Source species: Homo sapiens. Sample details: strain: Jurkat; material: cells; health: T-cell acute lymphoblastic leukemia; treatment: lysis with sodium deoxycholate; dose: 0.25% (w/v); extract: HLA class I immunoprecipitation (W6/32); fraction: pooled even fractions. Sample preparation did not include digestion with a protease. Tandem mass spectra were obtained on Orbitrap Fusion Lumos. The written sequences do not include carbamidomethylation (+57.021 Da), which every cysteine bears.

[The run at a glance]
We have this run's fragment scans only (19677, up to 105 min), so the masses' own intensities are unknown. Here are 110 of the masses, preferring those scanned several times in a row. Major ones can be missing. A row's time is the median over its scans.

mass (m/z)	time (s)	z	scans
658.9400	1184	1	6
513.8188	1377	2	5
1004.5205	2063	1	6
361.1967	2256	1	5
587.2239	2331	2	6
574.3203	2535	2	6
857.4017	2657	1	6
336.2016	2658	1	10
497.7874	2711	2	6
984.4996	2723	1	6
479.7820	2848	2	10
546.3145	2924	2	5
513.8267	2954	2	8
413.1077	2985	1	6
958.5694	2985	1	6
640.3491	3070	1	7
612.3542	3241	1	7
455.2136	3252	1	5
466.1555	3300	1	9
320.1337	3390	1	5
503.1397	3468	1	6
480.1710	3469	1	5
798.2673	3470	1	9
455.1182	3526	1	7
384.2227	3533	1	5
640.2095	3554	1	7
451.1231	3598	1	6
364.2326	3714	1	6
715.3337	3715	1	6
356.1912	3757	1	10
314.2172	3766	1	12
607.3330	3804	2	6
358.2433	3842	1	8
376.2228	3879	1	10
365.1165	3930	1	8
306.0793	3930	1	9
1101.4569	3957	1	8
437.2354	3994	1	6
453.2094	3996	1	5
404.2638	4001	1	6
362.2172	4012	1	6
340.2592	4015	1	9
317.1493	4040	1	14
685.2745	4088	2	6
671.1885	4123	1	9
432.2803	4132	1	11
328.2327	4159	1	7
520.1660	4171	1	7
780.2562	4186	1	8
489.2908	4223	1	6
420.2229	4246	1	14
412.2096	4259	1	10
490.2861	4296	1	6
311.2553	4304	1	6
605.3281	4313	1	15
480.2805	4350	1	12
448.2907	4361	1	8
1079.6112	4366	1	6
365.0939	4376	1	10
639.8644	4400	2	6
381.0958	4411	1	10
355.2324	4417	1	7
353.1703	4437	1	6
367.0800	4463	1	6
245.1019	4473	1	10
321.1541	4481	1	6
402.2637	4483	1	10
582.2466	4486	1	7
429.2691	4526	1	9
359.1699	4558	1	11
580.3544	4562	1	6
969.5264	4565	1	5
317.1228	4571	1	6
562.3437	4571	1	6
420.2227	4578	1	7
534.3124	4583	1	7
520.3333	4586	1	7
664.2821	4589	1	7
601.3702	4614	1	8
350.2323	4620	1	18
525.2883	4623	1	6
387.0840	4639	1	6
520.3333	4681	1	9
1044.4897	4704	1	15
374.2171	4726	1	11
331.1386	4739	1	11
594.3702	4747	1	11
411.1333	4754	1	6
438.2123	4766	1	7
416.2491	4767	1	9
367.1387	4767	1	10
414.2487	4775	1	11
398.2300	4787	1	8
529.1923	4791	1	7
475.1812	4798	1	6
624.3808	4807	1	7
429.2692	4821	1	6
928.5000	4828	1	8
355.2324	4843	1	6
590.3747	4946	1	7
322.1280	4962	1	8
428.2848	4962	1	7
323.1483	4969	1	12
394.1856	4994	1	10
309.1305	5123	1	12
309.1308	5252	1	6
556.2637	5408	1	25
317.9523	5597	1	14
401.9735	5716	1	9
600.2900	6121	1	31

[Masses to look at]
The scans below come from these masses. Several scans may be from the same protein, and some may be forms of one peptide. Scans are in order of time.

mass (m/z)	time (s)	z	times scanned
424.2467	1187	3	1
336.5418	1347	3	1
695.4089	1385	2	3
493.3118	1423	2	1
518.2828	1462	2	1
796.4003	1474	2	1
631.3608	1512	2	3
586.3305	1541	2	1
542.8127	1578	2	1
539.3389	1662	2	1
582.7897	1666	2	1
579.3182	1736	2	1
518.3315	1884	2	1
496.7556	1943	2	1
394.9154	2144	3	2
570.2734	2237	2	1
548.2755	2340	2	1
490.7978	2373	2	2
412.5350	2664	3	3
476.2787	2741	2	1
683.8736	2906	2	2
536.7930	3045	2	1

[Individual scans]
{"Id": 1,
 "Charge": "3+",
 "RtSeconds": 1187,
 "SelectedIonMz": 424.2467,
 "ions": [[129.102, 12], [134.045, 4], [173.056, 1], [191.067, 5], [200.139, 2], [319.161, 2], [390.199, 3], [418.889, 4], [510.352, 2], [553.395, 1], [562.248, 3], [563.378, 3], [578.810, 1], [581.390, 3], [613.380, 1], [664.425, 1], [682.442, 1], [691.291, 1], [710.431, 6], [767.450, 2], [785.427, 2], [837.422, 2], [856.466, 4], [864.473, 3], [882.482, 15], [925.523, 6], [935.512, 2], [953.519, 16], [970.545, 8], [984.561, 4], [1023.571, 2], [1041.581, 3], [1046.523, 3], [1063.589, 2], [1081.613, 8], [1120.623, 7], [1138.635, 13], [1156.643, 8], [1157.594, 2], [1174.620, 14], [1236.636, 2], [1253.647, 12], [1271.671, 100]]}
Shortlist:
* PKRKAKGDAKGD - probable
Protein: High mobility group nucleosome-binding domain-containing protein 4 (HMGN4, O00479)
Fragment ions: 134.045 = y1+; 173.056 = y2-H2O+; 191.067 = y2+; 319.161 = y3+; 390.199 = y4+; 510.352 = b4+; 553.395 = a5+; 562.248 = y6+; 563.378 = b5-H2O+; 581.390 = b5+; 1156.643 = y11-NH3+

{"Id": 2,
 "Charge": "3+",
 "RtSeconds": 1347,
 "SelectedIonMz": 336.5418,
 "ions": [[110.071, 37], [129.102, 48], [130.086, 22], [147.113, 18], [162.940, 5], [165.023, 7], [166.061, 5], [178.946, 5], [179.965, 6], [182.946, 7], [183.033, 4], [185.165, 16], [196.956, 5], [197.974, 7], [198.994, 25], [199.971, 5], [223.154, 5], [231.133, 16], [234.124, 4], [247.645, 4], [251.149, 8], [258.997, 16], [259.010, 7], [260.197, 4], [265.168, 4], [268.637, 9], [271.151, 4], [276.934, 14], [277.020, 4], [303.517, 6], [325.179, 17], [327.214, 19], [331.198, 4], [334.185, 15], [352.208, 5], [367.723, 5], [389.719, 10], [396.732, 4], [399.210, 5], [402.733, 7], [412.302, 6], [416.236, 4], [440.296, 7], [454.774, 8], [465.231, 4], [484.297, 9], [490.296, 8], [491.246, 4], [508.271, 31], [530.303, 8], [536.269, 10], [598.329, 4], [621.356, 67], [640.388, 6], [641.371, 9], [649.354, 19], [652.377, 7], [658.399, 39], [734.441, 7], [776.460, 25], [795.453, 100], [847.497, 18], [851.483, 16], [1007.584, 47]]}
Shortlist:
* VLHNRGALK - secure
Protein: CMP-N-acetylneuraminate-poly-alpha-2,8-sialyltransferase (ST8SIA4, Q92187)
Fragment ions: 110.071 = Imm-H; 129.102 = y1-H2O+; 130.086 = y1-NH3+; 147.113 = y1+; 185.165 = a2+; 260.197 = y2+; 303.517 = y8+++; 389.719 = y7-NH3++; 399.210 = NRGA internal; 454.774 = y8++; 465.231 = HNRG internal; 641.371 = y6-NH3+; 658.399 = y6+; 795.453 = y7+

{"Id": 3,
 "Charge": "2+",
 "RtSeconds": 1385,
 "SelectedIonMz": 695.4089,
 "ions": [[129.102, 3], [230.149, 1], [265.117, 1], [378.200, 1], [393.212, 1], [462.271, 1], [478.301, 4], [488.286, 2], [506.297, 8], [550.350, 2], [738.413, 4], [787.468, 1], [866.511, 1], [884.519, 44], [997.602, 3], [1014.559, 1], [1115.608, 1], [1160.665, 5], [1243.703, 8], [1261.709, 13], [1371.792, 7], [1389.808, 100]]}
Shortlist:
* KTYIPPKGETKK - secure
Protein: High mobility group protein B1 (HMGB1, P09429) (or a close relative)
Fragment ions: 129.102 = y1-H2O+; 230.149 = b2+; 265.117 = TY internal; 378.200 = TYI internal; 393.212 = b3+; 478.301 = a4+; 488.286 = b4-H2O+; 506.297 = b4+; 787.468 = y7+; 866.511 = y8-H2O+; 884.519 = y8+; 997.602 = y9+; 1014.559 = b9+; 1115.608 = b10+; 1160.665 = y10+; 1243.703 = b11+; 1261.709 = y11+; 1389.808 = p+

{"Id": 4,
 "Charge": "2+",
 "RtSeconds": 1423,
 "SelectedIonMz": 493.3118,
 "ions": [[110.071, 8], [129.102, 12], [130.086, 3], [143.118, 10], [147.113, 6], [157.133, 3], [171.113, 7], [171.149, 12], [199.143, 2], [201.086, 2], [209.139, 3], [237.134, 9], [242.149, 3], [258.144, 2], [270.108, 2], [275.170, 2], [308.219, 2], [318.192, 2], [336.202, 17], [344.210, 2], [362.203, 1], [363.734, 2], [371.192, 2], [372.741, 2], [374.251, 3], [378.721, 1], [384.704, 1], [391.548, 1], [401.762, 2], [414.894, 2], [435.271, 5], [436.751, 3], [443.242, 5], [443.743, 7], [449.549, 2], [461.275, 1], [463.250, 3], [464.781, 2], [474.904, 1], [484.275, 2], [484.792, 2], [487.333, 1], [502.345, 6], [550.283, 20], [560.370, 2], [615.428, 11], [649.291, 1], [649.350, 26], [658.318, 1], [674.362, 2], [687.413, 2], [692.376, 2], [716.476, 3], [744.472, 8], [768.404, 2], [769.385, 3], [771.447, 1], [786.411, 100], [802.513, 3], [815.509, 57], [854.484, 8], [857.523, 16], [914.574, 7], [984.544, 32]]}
Shortlist:
* AVAELKARK - secure
Protein: Glycine--tRNA ligase (GARS1, P41250)
Fragment ions: 129.102 = y1-H2O+; 130.086 = y1-NH3+; 143.118 = a2+; 147.113 = y1+; 171.113 = b2+; 242.149 = b3+; 308.219 = y5++; 363.734 = y6-H2O++; 371.192 = b4+; 372.741 = y6++; 374.251 = y3+; 484.275 = b5+; 502.345 = y4+; 615.428 = y5+; 744.472 = y6+; 815.509 = y7+; 914.574 = y8+
Probably co-isolated: GPDTKRAKL, 2+, precursor 493.29. Ions: 270.108 = b3+; 487.333 = y4+; 716.476 = y6+; 854.484 = b8+

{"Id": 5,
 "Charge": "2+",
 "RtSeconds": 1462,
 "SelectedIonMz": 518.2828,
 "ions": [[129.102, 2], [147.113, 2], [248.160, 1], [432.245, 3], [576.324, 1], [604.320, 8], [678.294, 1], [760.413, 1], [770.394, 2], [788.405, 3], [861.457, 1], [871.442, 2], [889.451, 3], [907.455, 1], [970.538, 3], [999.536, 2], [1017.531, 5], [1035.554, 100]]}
Shortlist:
* RVYGQPSTK - probable
Protein: E3 ubiquitin-protein ligase TRIM8 (TRIM8, Q9BZR9)
Fragment ions: 129.102 = y1-H2O+; 147.113 = y1+; 248.160 = y2+; 432.245 = y4+; 576.324 = a5+; 604.320 = b5+; 760.413 = a7+; 770.394 = b7-H2O+; 788.405 = b7+; 861.457 = a8+; 871.442 = b8-H2O+; 889.451 = b8+; 1035.554 = p+

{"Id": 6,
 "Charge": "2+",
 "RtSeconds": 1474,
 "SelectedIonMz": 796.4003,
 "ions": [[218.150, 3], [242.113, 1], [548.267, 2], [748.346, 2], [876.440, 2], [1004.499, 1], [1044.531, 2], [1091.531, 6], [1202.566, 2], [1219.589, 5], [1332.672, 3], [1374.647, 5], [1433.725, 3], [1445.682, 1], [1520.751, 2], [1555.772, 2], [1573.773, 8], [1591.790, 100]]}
Shortlist:
* ASTLQSQKAEGTGDAK - secure
Protein: High mobility group nucleosome-binding domain-containing protein 4 (HMGN4, O00479)
Fragment ions: 218.150 = y2+; 242.113 = b3-H2O+; 548.267 = y6+; 748.346 = y8+; 876.440 = y9+; 1004.499 = y10+; 1044.531 = b10+; 1091.531 = y11+; 1202.566 = y12-NH3+; 1219.589 = y12+; 1332.672 = y13+; 1374.647 = b14+; 1433.725 = y14+; 1445.682 = b15+; 1520.751 = y15+; 1591.790 = p+

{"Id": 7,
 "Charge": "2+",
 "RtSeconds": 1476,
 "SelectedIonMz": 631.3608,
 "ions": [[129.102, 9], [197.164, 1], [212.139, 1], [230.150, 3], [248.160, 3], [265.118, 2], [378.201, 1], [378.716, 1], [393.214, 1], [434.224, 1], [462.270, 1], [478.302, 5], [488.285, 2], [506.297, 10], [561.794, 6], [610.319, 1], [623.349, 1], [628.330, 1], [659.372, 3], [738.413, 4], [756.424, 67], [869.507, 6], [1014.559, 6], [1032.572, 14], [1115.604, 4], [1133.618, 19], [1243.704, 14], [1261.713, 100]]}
Relative to scan 3, the neutral mass is about 128.10 Da lighter. The peaks in common include scan 3's b2+, b3+, b4+, b9+ and b10+. Moved by the same mass: that scan's y7+ to 659.372 (y6+ here), y8+ to 756.424 (y7+ here), y9+ to 869.507 (y8+ here), y10+ to 1032.572 (y9+ here), y11+ to 1133.618 (y10+ here).
Shortlist:
* KTYIPPKGETK - secure
Protein: High mobility group protein B1 (HMGB1, P09429) (or a close relative)
Fragment ions: 129.102 = y1-H2O+; 212.139 = b2-H2O+; 230.150 = b2+; 248.160 = y2+; 265.118 = TY internal; 378.201 = TYI internal; 378.716 = y7++; 393.214 = b3+; 434.224 = y4+; 478.302 = a4+; 488.285 = b4-H2O+; 506.297 = b4+; 610.319 = PPKGET internal; 659.372 = y6+; 738.413 = y7-H2O+; 756.424 = y7+; 869.507 = y8+; 1014.559 = b9+; 1032.572 = y9+; 1115.604 = b10+; 1133.618 = y10+; 1261.713 = p+

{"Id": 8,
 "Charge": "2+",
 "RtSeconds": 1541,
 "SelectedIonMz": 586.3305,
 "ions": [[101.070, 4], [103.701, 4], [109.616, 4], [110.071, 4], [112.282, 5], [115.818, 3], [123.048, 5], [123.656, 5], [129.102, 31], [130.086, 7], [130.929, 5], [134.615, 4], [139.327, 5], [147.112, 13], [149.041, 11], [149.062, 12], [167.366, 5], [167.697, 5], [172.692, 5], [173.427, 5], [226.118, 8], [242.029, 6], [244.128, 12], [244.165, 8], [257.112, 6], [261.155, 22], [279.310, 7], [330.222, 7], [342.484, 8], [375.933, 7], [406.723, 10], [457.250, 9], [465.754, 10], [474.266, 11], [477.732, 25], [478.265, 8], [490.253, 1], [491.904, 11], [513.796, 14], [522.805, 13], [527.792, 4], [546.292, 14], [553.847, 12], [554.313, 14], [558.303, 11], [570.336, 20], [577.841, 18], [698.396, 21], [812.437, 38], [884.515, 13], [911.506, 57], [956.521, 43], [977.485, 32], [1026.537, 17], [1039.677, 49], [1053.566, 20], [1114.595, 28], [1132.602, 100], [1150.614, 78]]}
Shortlist:
* RVSNIQNVNK - secure
Protein: Abnormal spindle-like microcephaly-associated protein (ASPM, Q8IZT6)
Fragment ions: 101.070 = Imm-Q; 129.102 = y1-H2O+; 130.086 = y1-NH3+; 147.112 = y1+; 244.128 = y2-NH3+; 261.155 = y2+; 406.723 = b7++; 457.250 = b4+; 474.266 = y4+; 570.336 = b5+; 698.396 = b6+; 812.437 = b7+; 911.506 = b8+

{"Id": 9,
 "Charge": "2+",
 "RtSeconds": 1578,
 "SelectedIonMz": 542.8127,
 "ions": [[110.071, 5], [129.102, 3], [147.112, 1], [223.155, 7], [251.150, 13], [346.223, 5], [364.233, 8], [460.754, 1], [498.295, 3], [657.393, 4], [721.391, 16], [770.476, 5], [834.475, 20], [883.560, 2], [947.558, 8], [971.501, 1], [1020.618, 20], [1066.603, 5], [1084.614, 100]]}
Shortlist:
* HLIPTM[+15.9949]TKK - secure
Protein: Protein FAM136A (FAM136A, Q96C01)
Fragment ions: 110.071 = Imm-H; 129.102 = y1-H2O+; 147.112 = y1+; 223.155 = a2+; 251.150 = b2+; 346.223 = b3-H2O+; 364.233 = b3+; 460.754 = b8-H2O++; 657.393 = y6-CH4SO+; 721.391 = y6+; 770.476 = y7-CH4SO+; 834.475 = y7+; 883.560 = y8-CH4SO+; 947.558 = y8+; 1084.614 = p+

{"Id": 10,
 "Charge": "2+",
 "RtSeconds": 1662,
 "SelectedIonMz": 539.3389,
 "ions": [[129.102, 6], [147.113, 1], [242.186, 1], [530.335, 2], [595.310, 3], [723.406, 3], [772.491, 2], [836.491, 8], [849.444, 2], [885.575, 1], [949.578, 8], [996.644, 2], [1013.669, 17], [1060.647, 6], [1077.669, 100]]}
Shortlist:
* KLLKTSM[+15.9949]LK - secure
Protein: Dynamin-like GTPase OPA1, mitochondrial (OPA1, O60313)
Fragment ions: 129.102 = y1-H2O+; 147.113 = y1+; 242.186 = b2+; 530.335 = p-H2O++; 595.310 = y5+; 723.406 = y6+; 772.491 = y7-CH4SO+; 836.491 = y7+; 885.575 = y8-CH4SO+; 949.578 = y8+; 1077.669 = p+

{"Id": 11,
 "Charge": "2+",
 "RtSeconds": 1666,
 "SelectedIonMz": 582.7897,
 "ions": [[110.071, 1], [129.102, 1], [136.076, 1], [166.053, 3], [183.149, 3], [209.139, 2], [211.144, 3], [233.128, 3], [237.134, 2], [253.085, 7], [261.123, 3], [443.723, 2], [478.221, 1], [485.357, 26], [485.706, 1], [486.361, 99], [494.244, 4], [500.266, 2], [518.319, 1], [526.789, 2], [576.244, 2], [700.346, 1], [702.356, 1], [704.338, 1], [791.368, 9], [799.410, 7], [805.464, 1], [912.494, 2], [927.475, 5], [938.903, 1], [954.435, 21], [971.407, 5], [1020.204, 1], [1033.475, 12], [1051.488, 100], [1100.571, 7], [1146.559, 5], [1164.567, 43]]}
Shortlist:
* IPYSKSHVSM[+15.9949] - secure
Protein: Erythroid differentiation-related factor 1 (EDRF1, Q3B7T1)
Fragment ions: 110.071 = Imm-H; 136.076 = Imm-Y; 166.053 = y1+; 183.149 = a2+; 209.139 = HV-CO internal; 211.144 = b2+; 233.128 = PY-CO internal; 237.134 = HV internal; 253.085 = y2+; 261.123 = PY internal; 500.266 = b9++; 576.244 = y5+; 704.338 = y6+; 791.368 = y7+; 912.494 = b8+; 954.435 = y8+; 1033.475 = y9-H2O+; 1051.488 = y9+; 1164.567 = p+

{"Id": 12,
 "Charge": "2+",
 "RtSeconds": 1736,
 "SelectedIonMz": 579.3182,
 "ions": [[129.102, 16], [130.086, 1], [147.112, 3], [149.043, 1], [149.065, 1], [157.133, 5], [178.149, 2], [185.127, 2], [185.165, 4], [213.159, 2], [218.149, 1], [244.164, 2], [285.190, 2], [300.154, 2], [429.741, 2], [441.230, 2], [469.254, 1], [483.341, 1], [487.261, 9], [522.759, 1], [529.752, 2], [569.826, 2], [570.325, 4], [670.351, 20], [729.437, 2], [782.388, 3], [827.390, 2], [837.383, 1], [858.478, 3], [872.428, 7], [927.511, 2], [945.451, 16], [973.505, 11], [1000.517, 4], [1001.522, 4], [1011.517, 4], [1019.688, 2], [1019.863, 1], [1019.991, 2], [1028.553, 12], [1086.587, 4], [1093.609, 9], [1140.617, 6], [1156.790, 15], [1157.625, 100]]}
Shortlist:
* ALDENQRLAK - secure
Protein: Large ribosomal subunit protein mL46 (MRPL46, Q9H2W6)
Fragment ions: 129.102 = y1-H2O+; 130.086 = y1-NH3+; 147.112 = y1+; 157.133 = a2+; 185.127 = b2+; 218.149 = y2+; 300.154 = b3+; 429.741 = y7++; 487.261 = y8++; 729.437 = y6+; 827.390 = b7+; 858.478 = y7+; 973.505 = y8+; 1011.517 = b9+; 1086.587 = y9+; 1157.625 = p+

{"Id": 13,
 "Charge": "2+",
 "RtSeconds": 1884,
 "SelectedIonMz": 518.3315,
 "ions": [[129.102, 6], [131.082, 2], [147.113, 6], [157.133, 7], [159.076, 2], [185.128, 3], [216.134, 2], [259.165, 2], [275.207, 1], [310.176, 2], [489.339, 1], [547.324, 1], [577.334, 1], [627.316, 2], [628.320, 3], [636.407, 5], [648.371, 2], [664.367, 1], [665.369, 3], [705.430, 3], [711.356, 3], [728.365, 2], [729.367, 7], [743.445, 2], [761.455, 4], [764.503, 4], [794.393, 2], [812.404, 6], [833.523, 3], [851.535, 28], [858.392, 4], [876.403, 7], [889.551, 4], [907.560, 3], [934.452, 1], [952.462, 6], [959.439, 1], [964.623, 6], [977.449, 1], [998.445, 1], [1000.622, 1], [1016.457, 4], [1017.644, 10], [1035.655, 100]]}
Shortlist:
* ALSKFTLKK - secure
Protein: Abnormal spindle-like microcephaly-associated protein (ASPM, Q8IZT6)
Fragment ions: 129.102 = y1-H2O+; 147.113 = y1+; 157.133 = a2+; 185.128 = b2+; 275.207 = y2+; 489.339 = y4+; 547.324 = b5+; 636.407 = y5+; 648.371 = b6+; 743.445 = b7-H2O+; 761.455 = b7+; 764.503 = y6+; 833.523 = y7-H2O+; 851.535 = y7+; 889.551 = b8+; 964.623 = y8+; 1035.655 = p+

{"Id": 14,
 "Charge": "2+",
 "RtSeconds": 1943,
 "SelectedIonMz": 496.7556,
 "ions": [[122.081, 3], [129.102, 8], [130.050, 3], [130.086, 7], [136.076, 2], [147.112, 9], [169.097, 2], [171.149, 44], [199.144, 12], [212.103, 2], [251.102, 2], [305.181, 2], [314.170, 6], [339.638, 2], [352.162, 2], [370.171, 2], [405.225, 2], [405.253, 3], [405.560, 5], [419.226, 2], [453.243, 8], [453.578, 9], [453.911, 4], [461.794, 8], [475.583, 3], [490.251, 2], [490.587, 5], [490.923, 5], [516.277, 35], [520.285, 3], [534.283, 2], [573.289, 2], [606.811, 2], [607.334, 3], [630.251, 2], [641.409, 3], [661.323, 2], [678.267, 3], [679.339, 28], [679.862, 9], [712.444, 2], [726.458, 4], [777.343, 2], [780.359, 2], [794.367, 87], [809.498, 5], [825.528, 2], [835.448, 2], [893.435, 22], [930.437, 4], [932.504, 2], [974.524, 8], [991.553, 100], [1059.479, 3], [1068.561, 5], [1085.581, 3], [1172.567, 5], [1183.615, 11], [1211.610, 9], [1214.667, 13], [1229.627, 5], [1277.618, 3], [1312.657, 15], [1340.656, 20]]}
Shortlist:
* VVDYPNSAK - secure
Protein: 18S rRNA (guanine-N(7))-methyltransferase (BUD23, O43709)
Fragment ions: 129.102 = y1-H2O+; 130.086 = y1-NH3+; 136.076 = Imm-Y; 147.112 = y1+; 171.149 = a2+; 199.144 = b2+; 212.103 = PN internal; 305.181 = y3+; 314.170 = b3+; 370.171 = PNSA internal; 419.226 = y4+; 516.277 = y5+; 661.323 = y6-H2O+; 679.339 = y6+; 777.343 = y7-NH3+; 794.367 = y7+; 893.435 = y8+

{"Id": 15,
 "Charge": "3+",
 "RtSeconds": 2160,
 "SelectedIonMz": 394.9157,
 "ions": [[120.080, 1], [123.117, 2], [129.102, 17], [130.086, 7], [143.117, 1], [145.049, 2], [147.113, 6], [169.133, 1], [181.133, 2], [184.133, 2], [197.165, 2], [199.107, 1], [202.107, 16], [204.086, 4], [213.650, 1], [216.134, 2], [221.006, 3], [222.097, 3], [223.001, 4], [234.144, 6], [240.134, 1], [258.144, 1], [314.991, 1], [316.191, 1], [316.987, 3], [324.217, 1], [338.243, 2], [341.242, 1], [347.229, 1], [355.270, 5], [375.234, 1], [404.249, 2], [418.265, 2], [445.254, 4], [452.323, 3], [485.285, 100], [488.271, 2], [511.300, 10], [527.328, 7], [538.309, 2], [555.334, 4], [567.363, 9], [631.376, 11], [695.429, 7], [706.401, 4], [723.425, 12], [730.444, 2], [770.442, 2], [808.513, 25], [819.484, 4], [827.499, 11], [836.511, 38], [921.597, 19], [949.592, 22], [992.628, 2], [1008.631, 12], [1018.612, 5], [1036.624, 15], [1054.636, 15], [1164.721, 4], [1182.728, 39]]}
Shortlist:
* RIREPALLSK - secure
Protein: Helicase-like transcription factor (HLTF, Q14527)
Fragment ions: 129.102 = y1-H2O+; 130.086 = y1-NH3+; 147.113 = y1+; 213.650 = b3++; 216.134 = y2-H2O+; 234.144 = y2+; 347.229 = y3+; 538.309 = b4-NH3+; 555.334 = b4+; 695.429 = a6+; 706.401 = b6-NH3+; 723.425 = b6+; 808.513 = a7+; 819.484 = b7-NH3+; 836.511 = b7+; 921.597 = a8+; 949.592 = b8+; 1008.631 = a9+; 1018.612 = b9-H2O+; 1036.624 = b9+; 1182.728 = p+
Probably co-isolated: KILPVGGIKEK, 3+, precursor 394.59. Ions: 355.270 = b3+; 404.249 = y3+; 452.323 = b4+; 631.376 = y6+; 730.444 = y7+; 827.499 = y8+

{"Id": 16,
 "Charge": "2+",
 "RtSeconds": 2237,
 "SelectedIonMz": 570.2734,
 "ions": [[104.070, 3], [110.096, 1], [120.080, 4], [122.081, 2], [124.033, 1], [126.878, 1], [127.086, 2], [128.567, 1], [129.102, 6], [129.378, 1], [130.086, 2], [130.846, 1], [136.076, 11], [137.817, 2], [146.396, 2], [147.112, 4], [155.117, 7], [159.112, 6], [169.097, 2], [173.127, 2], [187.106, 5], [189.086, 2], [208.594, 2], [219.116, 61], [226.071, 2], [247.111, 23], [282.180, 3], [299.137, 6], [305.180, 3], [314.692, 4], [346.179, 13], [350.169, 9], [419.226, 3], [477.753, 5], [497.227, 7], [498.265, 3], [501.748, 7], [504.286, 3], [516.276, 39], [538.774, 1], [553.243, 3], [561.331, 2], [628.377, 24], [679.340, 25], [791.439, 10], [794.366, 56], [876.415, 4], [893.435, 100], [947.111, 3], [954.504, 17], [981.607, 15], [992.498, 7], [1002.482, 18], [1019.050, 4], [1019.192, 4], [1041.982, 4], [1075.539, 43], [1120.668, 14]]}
Relative to scan 14, the neutral mass is about 147.04 Da heavier. Recurring here: that scan's y1+, y3+, y4+, y5+, y6+, y7+ and y8+. Moved by the same mass: that scan's b2+ to 346.179 (b3+ here).
Shortlist:
* M[+15.9949]VVDYPNSAK - secure
Protein: 18S rRNA (guanine-N(7))-methyltransferase (BUD23, O43709)
Fragment ions: 129.102 = y1-H2O+; 130.086 = y1-NH3+; 136.076 = Imm-Y; 147.112 = y1+; 219.116 = a2+; 247.111 = b2+; 282.180 = b3-CH4SO+; 305.180 = y3+; 346.179 = b3+; 419.226 = y4+; 498.265 = y5-H2O+; 516.276 = y5+; 679.340 = y6+; 794.366 = y7+; 876.415 = y8-NH3+; 893.435 = y8+; 992.498 = y9+

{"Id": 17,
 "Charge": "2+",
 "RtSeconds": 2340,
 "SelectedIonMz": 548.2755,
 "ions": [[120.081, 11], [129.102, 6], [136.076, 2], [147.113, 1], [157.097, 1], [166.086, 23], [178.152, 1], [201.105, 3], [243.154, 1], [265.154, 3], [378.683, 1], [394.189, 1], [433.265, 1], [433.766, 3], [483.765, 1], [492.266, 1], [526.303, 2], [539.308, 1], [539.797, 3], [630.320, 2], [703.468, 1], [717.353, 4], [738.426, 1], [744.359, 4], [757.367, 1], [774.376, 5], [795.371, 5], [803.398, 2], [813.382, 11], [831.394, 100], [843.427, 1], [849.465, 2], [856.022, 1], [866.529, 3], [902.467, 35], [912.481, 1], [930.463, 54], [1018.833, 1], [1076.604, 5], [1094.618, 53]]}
Shortlist: no peptide assigned

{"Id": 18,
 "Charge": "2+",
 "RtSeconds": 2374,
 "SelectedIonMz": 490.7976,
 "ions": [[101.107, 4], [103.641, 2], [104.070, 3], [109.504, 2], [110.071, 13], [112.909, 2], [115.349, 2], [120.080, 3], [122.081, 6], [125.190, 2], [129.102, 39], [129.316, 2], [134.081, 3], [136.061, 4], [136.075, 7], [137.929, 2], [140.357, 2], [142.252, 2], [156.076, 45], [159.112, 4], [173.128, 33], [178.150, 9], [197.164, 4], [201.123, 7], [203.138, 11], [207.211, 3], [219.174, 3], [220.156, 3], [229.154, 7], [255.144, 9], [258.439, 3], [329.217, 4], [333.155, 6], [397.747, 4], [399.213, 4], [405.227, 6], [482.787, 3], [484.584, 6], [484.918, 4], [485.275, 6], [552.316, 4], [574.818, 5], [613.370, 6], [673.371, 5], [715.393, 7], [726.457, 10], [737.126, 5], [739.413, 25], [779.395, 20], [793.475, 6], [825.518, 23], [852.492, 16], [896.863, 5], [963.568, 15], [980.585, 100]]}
Shortlist:
* KLSNGLLVH - secure
Protein: 5'-3' exoribonuclease 1 (XRN1, Q8IZH2)
Fragment ions: 101.107 = a1+; 110.071 = Imm-H; 156.076 = y1+; 255.144 = y2+; 329.217 = b3+; 613.370 = b6+; 726.457 = b7+; 739.413 = y7+; 825.518 = b8+; 852.492 = y8+; 980.585 = p+

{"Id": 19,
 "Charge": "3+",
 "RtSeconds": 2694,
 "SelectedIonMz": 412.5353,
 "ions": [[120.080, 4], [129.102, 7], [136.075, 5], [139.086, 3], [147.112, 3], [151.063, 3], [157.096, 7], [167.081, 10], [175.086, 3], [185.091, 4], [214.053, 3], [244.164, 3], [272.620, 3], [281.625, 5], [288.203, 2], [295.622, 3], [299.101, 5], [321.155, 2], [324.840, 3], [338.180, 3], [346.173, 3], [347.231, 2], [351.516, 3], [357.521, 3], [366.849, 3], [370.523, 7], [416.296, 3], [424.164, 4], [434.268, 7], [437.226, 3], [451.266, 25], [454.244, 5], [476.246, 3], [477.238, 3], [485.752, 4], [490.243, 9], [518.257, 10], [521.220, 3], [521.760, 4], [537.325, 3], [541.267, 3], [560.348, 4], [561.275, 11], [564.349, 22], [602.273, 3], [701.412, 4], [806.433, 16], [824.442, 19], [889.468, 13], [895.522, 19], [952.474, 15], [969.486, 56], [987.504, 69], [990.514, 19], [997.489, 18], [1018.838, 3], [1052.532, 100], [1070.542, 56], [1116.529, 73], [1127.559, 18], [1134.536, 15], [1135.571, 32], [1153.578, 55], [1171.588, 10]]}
Shortlist: no peptide assigned

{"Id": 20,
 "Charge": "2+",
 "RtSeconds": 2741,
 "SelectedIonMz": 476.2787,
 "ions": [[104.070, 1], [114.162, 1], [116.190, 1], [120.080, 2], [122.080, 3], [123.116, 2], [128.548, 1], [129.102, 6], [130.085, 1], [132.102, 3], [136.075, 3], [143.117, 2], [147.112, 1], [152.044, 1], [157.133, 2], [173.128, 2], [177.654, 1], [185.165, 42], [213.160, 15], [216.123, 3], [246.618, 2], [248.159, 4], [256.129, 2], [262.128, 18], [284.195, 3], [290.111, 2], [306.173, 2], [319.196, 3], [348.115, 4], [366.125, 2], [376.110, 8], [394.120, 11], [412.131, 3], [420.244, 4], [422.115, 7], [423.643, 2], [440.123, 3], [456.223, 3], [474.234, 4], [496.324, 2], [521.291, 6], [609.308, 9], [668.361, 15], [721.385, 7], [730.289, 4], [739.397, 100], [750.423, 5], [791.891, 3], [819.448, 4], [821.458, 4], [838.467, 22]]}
Shortlist:
* IVAFTTATK - secure
Protein: Dolichyl-phosphate beta-glucosyltransferase (ALG5, Q9Y673)
Fragment ions: 120.080 = Imm-F; 129.102 = y1-H2O+; 130.085 = y1-NH3+; 147.112 = y1+; 185.165 = a2+; 213.160 = b2+; 248.159 = y2+; 284.195 = b3+; 319.196 = y3+; 420.244 = y4+; 521.291 = y5+; 668.361 = y6+; 721.385 = y7-H2O+; 739.397 = y7+; 838.467 = y8+

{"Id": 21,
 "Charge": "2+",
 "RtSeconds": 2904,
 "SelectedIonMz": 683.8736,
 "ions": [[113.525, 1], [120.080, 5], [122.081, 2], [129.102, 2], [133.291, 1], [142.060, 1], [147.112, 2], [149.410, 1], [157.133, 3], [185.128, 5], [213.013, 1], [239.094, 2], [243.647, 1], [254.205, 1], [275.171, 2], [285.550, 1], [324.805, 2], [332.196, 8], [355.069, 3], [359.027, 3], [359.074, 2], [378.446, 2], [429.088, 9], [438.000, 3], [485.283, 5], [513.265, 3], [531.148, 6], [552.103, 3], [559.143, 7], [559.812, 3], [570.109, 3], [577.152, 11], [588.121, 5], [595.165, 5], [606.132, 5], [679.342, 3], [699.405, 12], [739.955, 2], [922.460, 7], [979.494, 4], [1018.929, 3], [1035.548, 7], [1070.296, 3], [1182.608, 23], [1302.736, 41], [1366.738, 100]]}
Shortlist:
* ALFLDKM[+15.9949]GSLQK - secure
Protein: Erythroid differentiation-related factor 1 (EDRF1, Q3B7T1)
Fragment ions: 120.080 = Imm-F; 129.102 = y1-H2O+; 147.112 = y1+; 157.133 = a2+; 185.128 = b2+; 275.171 = y2+; 332.196 = b3+; 679.342 = y6+; 922.460 = y8+; 979.494 = b9+; 1035.548 = y9+; 1182.608 = y10+; 1366.738 = p+

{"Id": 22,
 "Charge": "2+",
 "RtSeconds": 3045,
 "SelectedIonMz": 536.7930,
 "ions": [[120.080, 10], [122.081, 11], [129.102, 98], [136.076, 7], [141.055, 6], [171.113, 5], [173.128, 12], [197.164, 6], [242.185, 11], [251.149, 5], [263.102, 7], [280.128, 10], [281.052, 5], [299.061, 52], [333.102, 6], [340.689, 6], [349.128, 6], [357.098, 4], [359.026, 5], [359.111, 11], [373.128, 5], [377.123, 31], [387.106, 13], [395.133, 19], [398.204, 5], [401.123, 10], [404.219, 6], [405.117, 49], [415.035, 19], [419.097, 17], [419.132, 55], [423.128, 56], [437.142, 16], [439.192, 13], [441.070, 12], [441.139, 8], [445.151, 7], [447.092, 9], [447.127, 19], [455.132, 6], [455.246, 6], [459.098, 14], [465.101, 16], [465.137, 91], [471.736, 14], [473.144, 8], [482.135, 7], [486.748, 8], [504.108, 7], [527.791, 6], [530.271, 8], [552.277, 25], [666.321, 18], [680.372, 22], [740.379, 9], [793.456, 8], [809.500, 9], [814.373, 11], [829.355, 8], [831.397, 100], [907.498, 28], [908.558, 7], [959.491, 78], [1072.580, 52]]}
Shortlist:
* IKSDVHLNF - secure
Protein: Helicase-like transcription factor (HLTF, Q14527)
Fragment ions: 120.080 = Imm-F; 242.185 = b2+; 263.102 = y2-NH3+; 280.128 = y2+; 340.689 = b6++; 439.192 = SDVH internal; 471.736 = y8-NH3++; 527.791 = p-H2O++; 530.271 = y4+; 680.372 = b6+; 793.456 = b7+; 814.373 = y7-NH3+; 831.397 = y7+; 907.498 = b8+; 959.491 = y8+; 1072.580 = p+

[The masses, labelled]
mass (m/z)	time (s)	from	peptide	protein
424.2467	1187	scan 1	PKRKAKGDAKGD	HMGN4
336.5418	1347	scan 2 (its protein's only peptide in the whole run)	VLHNRGALK	ST8SIA4 (rests on one peptide)
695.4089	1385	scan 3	KTYIPPKGETKK	HMGB1 (or a close relative)
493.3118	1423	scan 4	AVAELKARK	GARS1
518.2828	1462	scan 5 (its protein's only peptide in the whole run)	RVYGQPSTK	TRIM8 (rests on one peptide)
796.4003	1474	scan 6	ASTLQSQKAEGTGDAK	HMGN4
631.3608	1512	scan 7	KTYIPPKGETK	HMGB1 (or a close relative)
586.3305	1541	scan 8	RVSNIQNVNK	ASPM
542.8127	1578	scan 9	HLIPTM[+15.9949]TKK	FAM136A
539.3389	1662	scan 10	KLLKTSM[+15.9949]LK	OPA1
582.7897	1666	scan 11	IPYSKSHVSM[+15.9949]	EDRF1
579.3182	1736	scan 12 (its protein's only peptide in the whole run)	ALDENQRLAK	MRPL46 (rests on one peptide)
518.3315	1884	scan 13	ALSKFTLKK	ASPM
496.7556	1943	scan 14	VVDYPNSAK	BUD23
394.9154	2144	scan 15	RIREPALLSK	HLTF
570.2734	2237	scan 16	M[+15.9949]VVDYPNSAK	BUD23
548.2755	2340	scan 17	unknown	-
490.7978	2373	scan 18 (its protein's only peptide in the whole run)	KLSNGLLVH	XRN1 (rests on one peptide)
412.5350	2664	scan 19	unknown	-
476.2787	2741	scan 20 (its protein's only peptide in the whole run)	IVAFTTATK	ALG5 (rests on one peptide)
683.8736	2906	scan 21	ALFLDKM[+15.9949]GSLQK	EDRF1
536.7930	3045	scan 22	IKSDVHLNF	HLTF

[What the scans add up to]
- Scans 1 and 6: 2 peptides of High mobility group nucleosome-binding domain-containing protein 4 (HMGN4, O00479). These scans cover residues 2-13 and 75-90 of its 90 residues.
- Scans 3 and 7: 2 peptides of High mobility group protein B1 (HMGB1, P09429). These scans cover residues 76-87 of its 215 residues. Each could also come from a close relative.
- Scans 8 and 13: 2 peptides of Abnormal spindle-like microcephaly-associated protein (ASPM, Q8IZT6). These scans cover residues 168-177 and 881-889 of its 3477 residues.
- Scans 11 and 21: 2 peptides of Erythroid differentiation-related factor 1 (EDRF1, Q3B7T1). These scans cover residues 136-145 and 655-666 of its 1238 residues.
- Scans 14 and 16: 2 peptides of 18S rRNA (guanine-N(7))-methyltransferase (BUD23, O43709). These scans cover residues 187-196 of its 281 residues.
- Scans 15 and 22: 2 peptides of Helicase-like transcription factor (HLTF, Q14527). These scans cover residues 498-506 and 514-523 of its 1009 residues.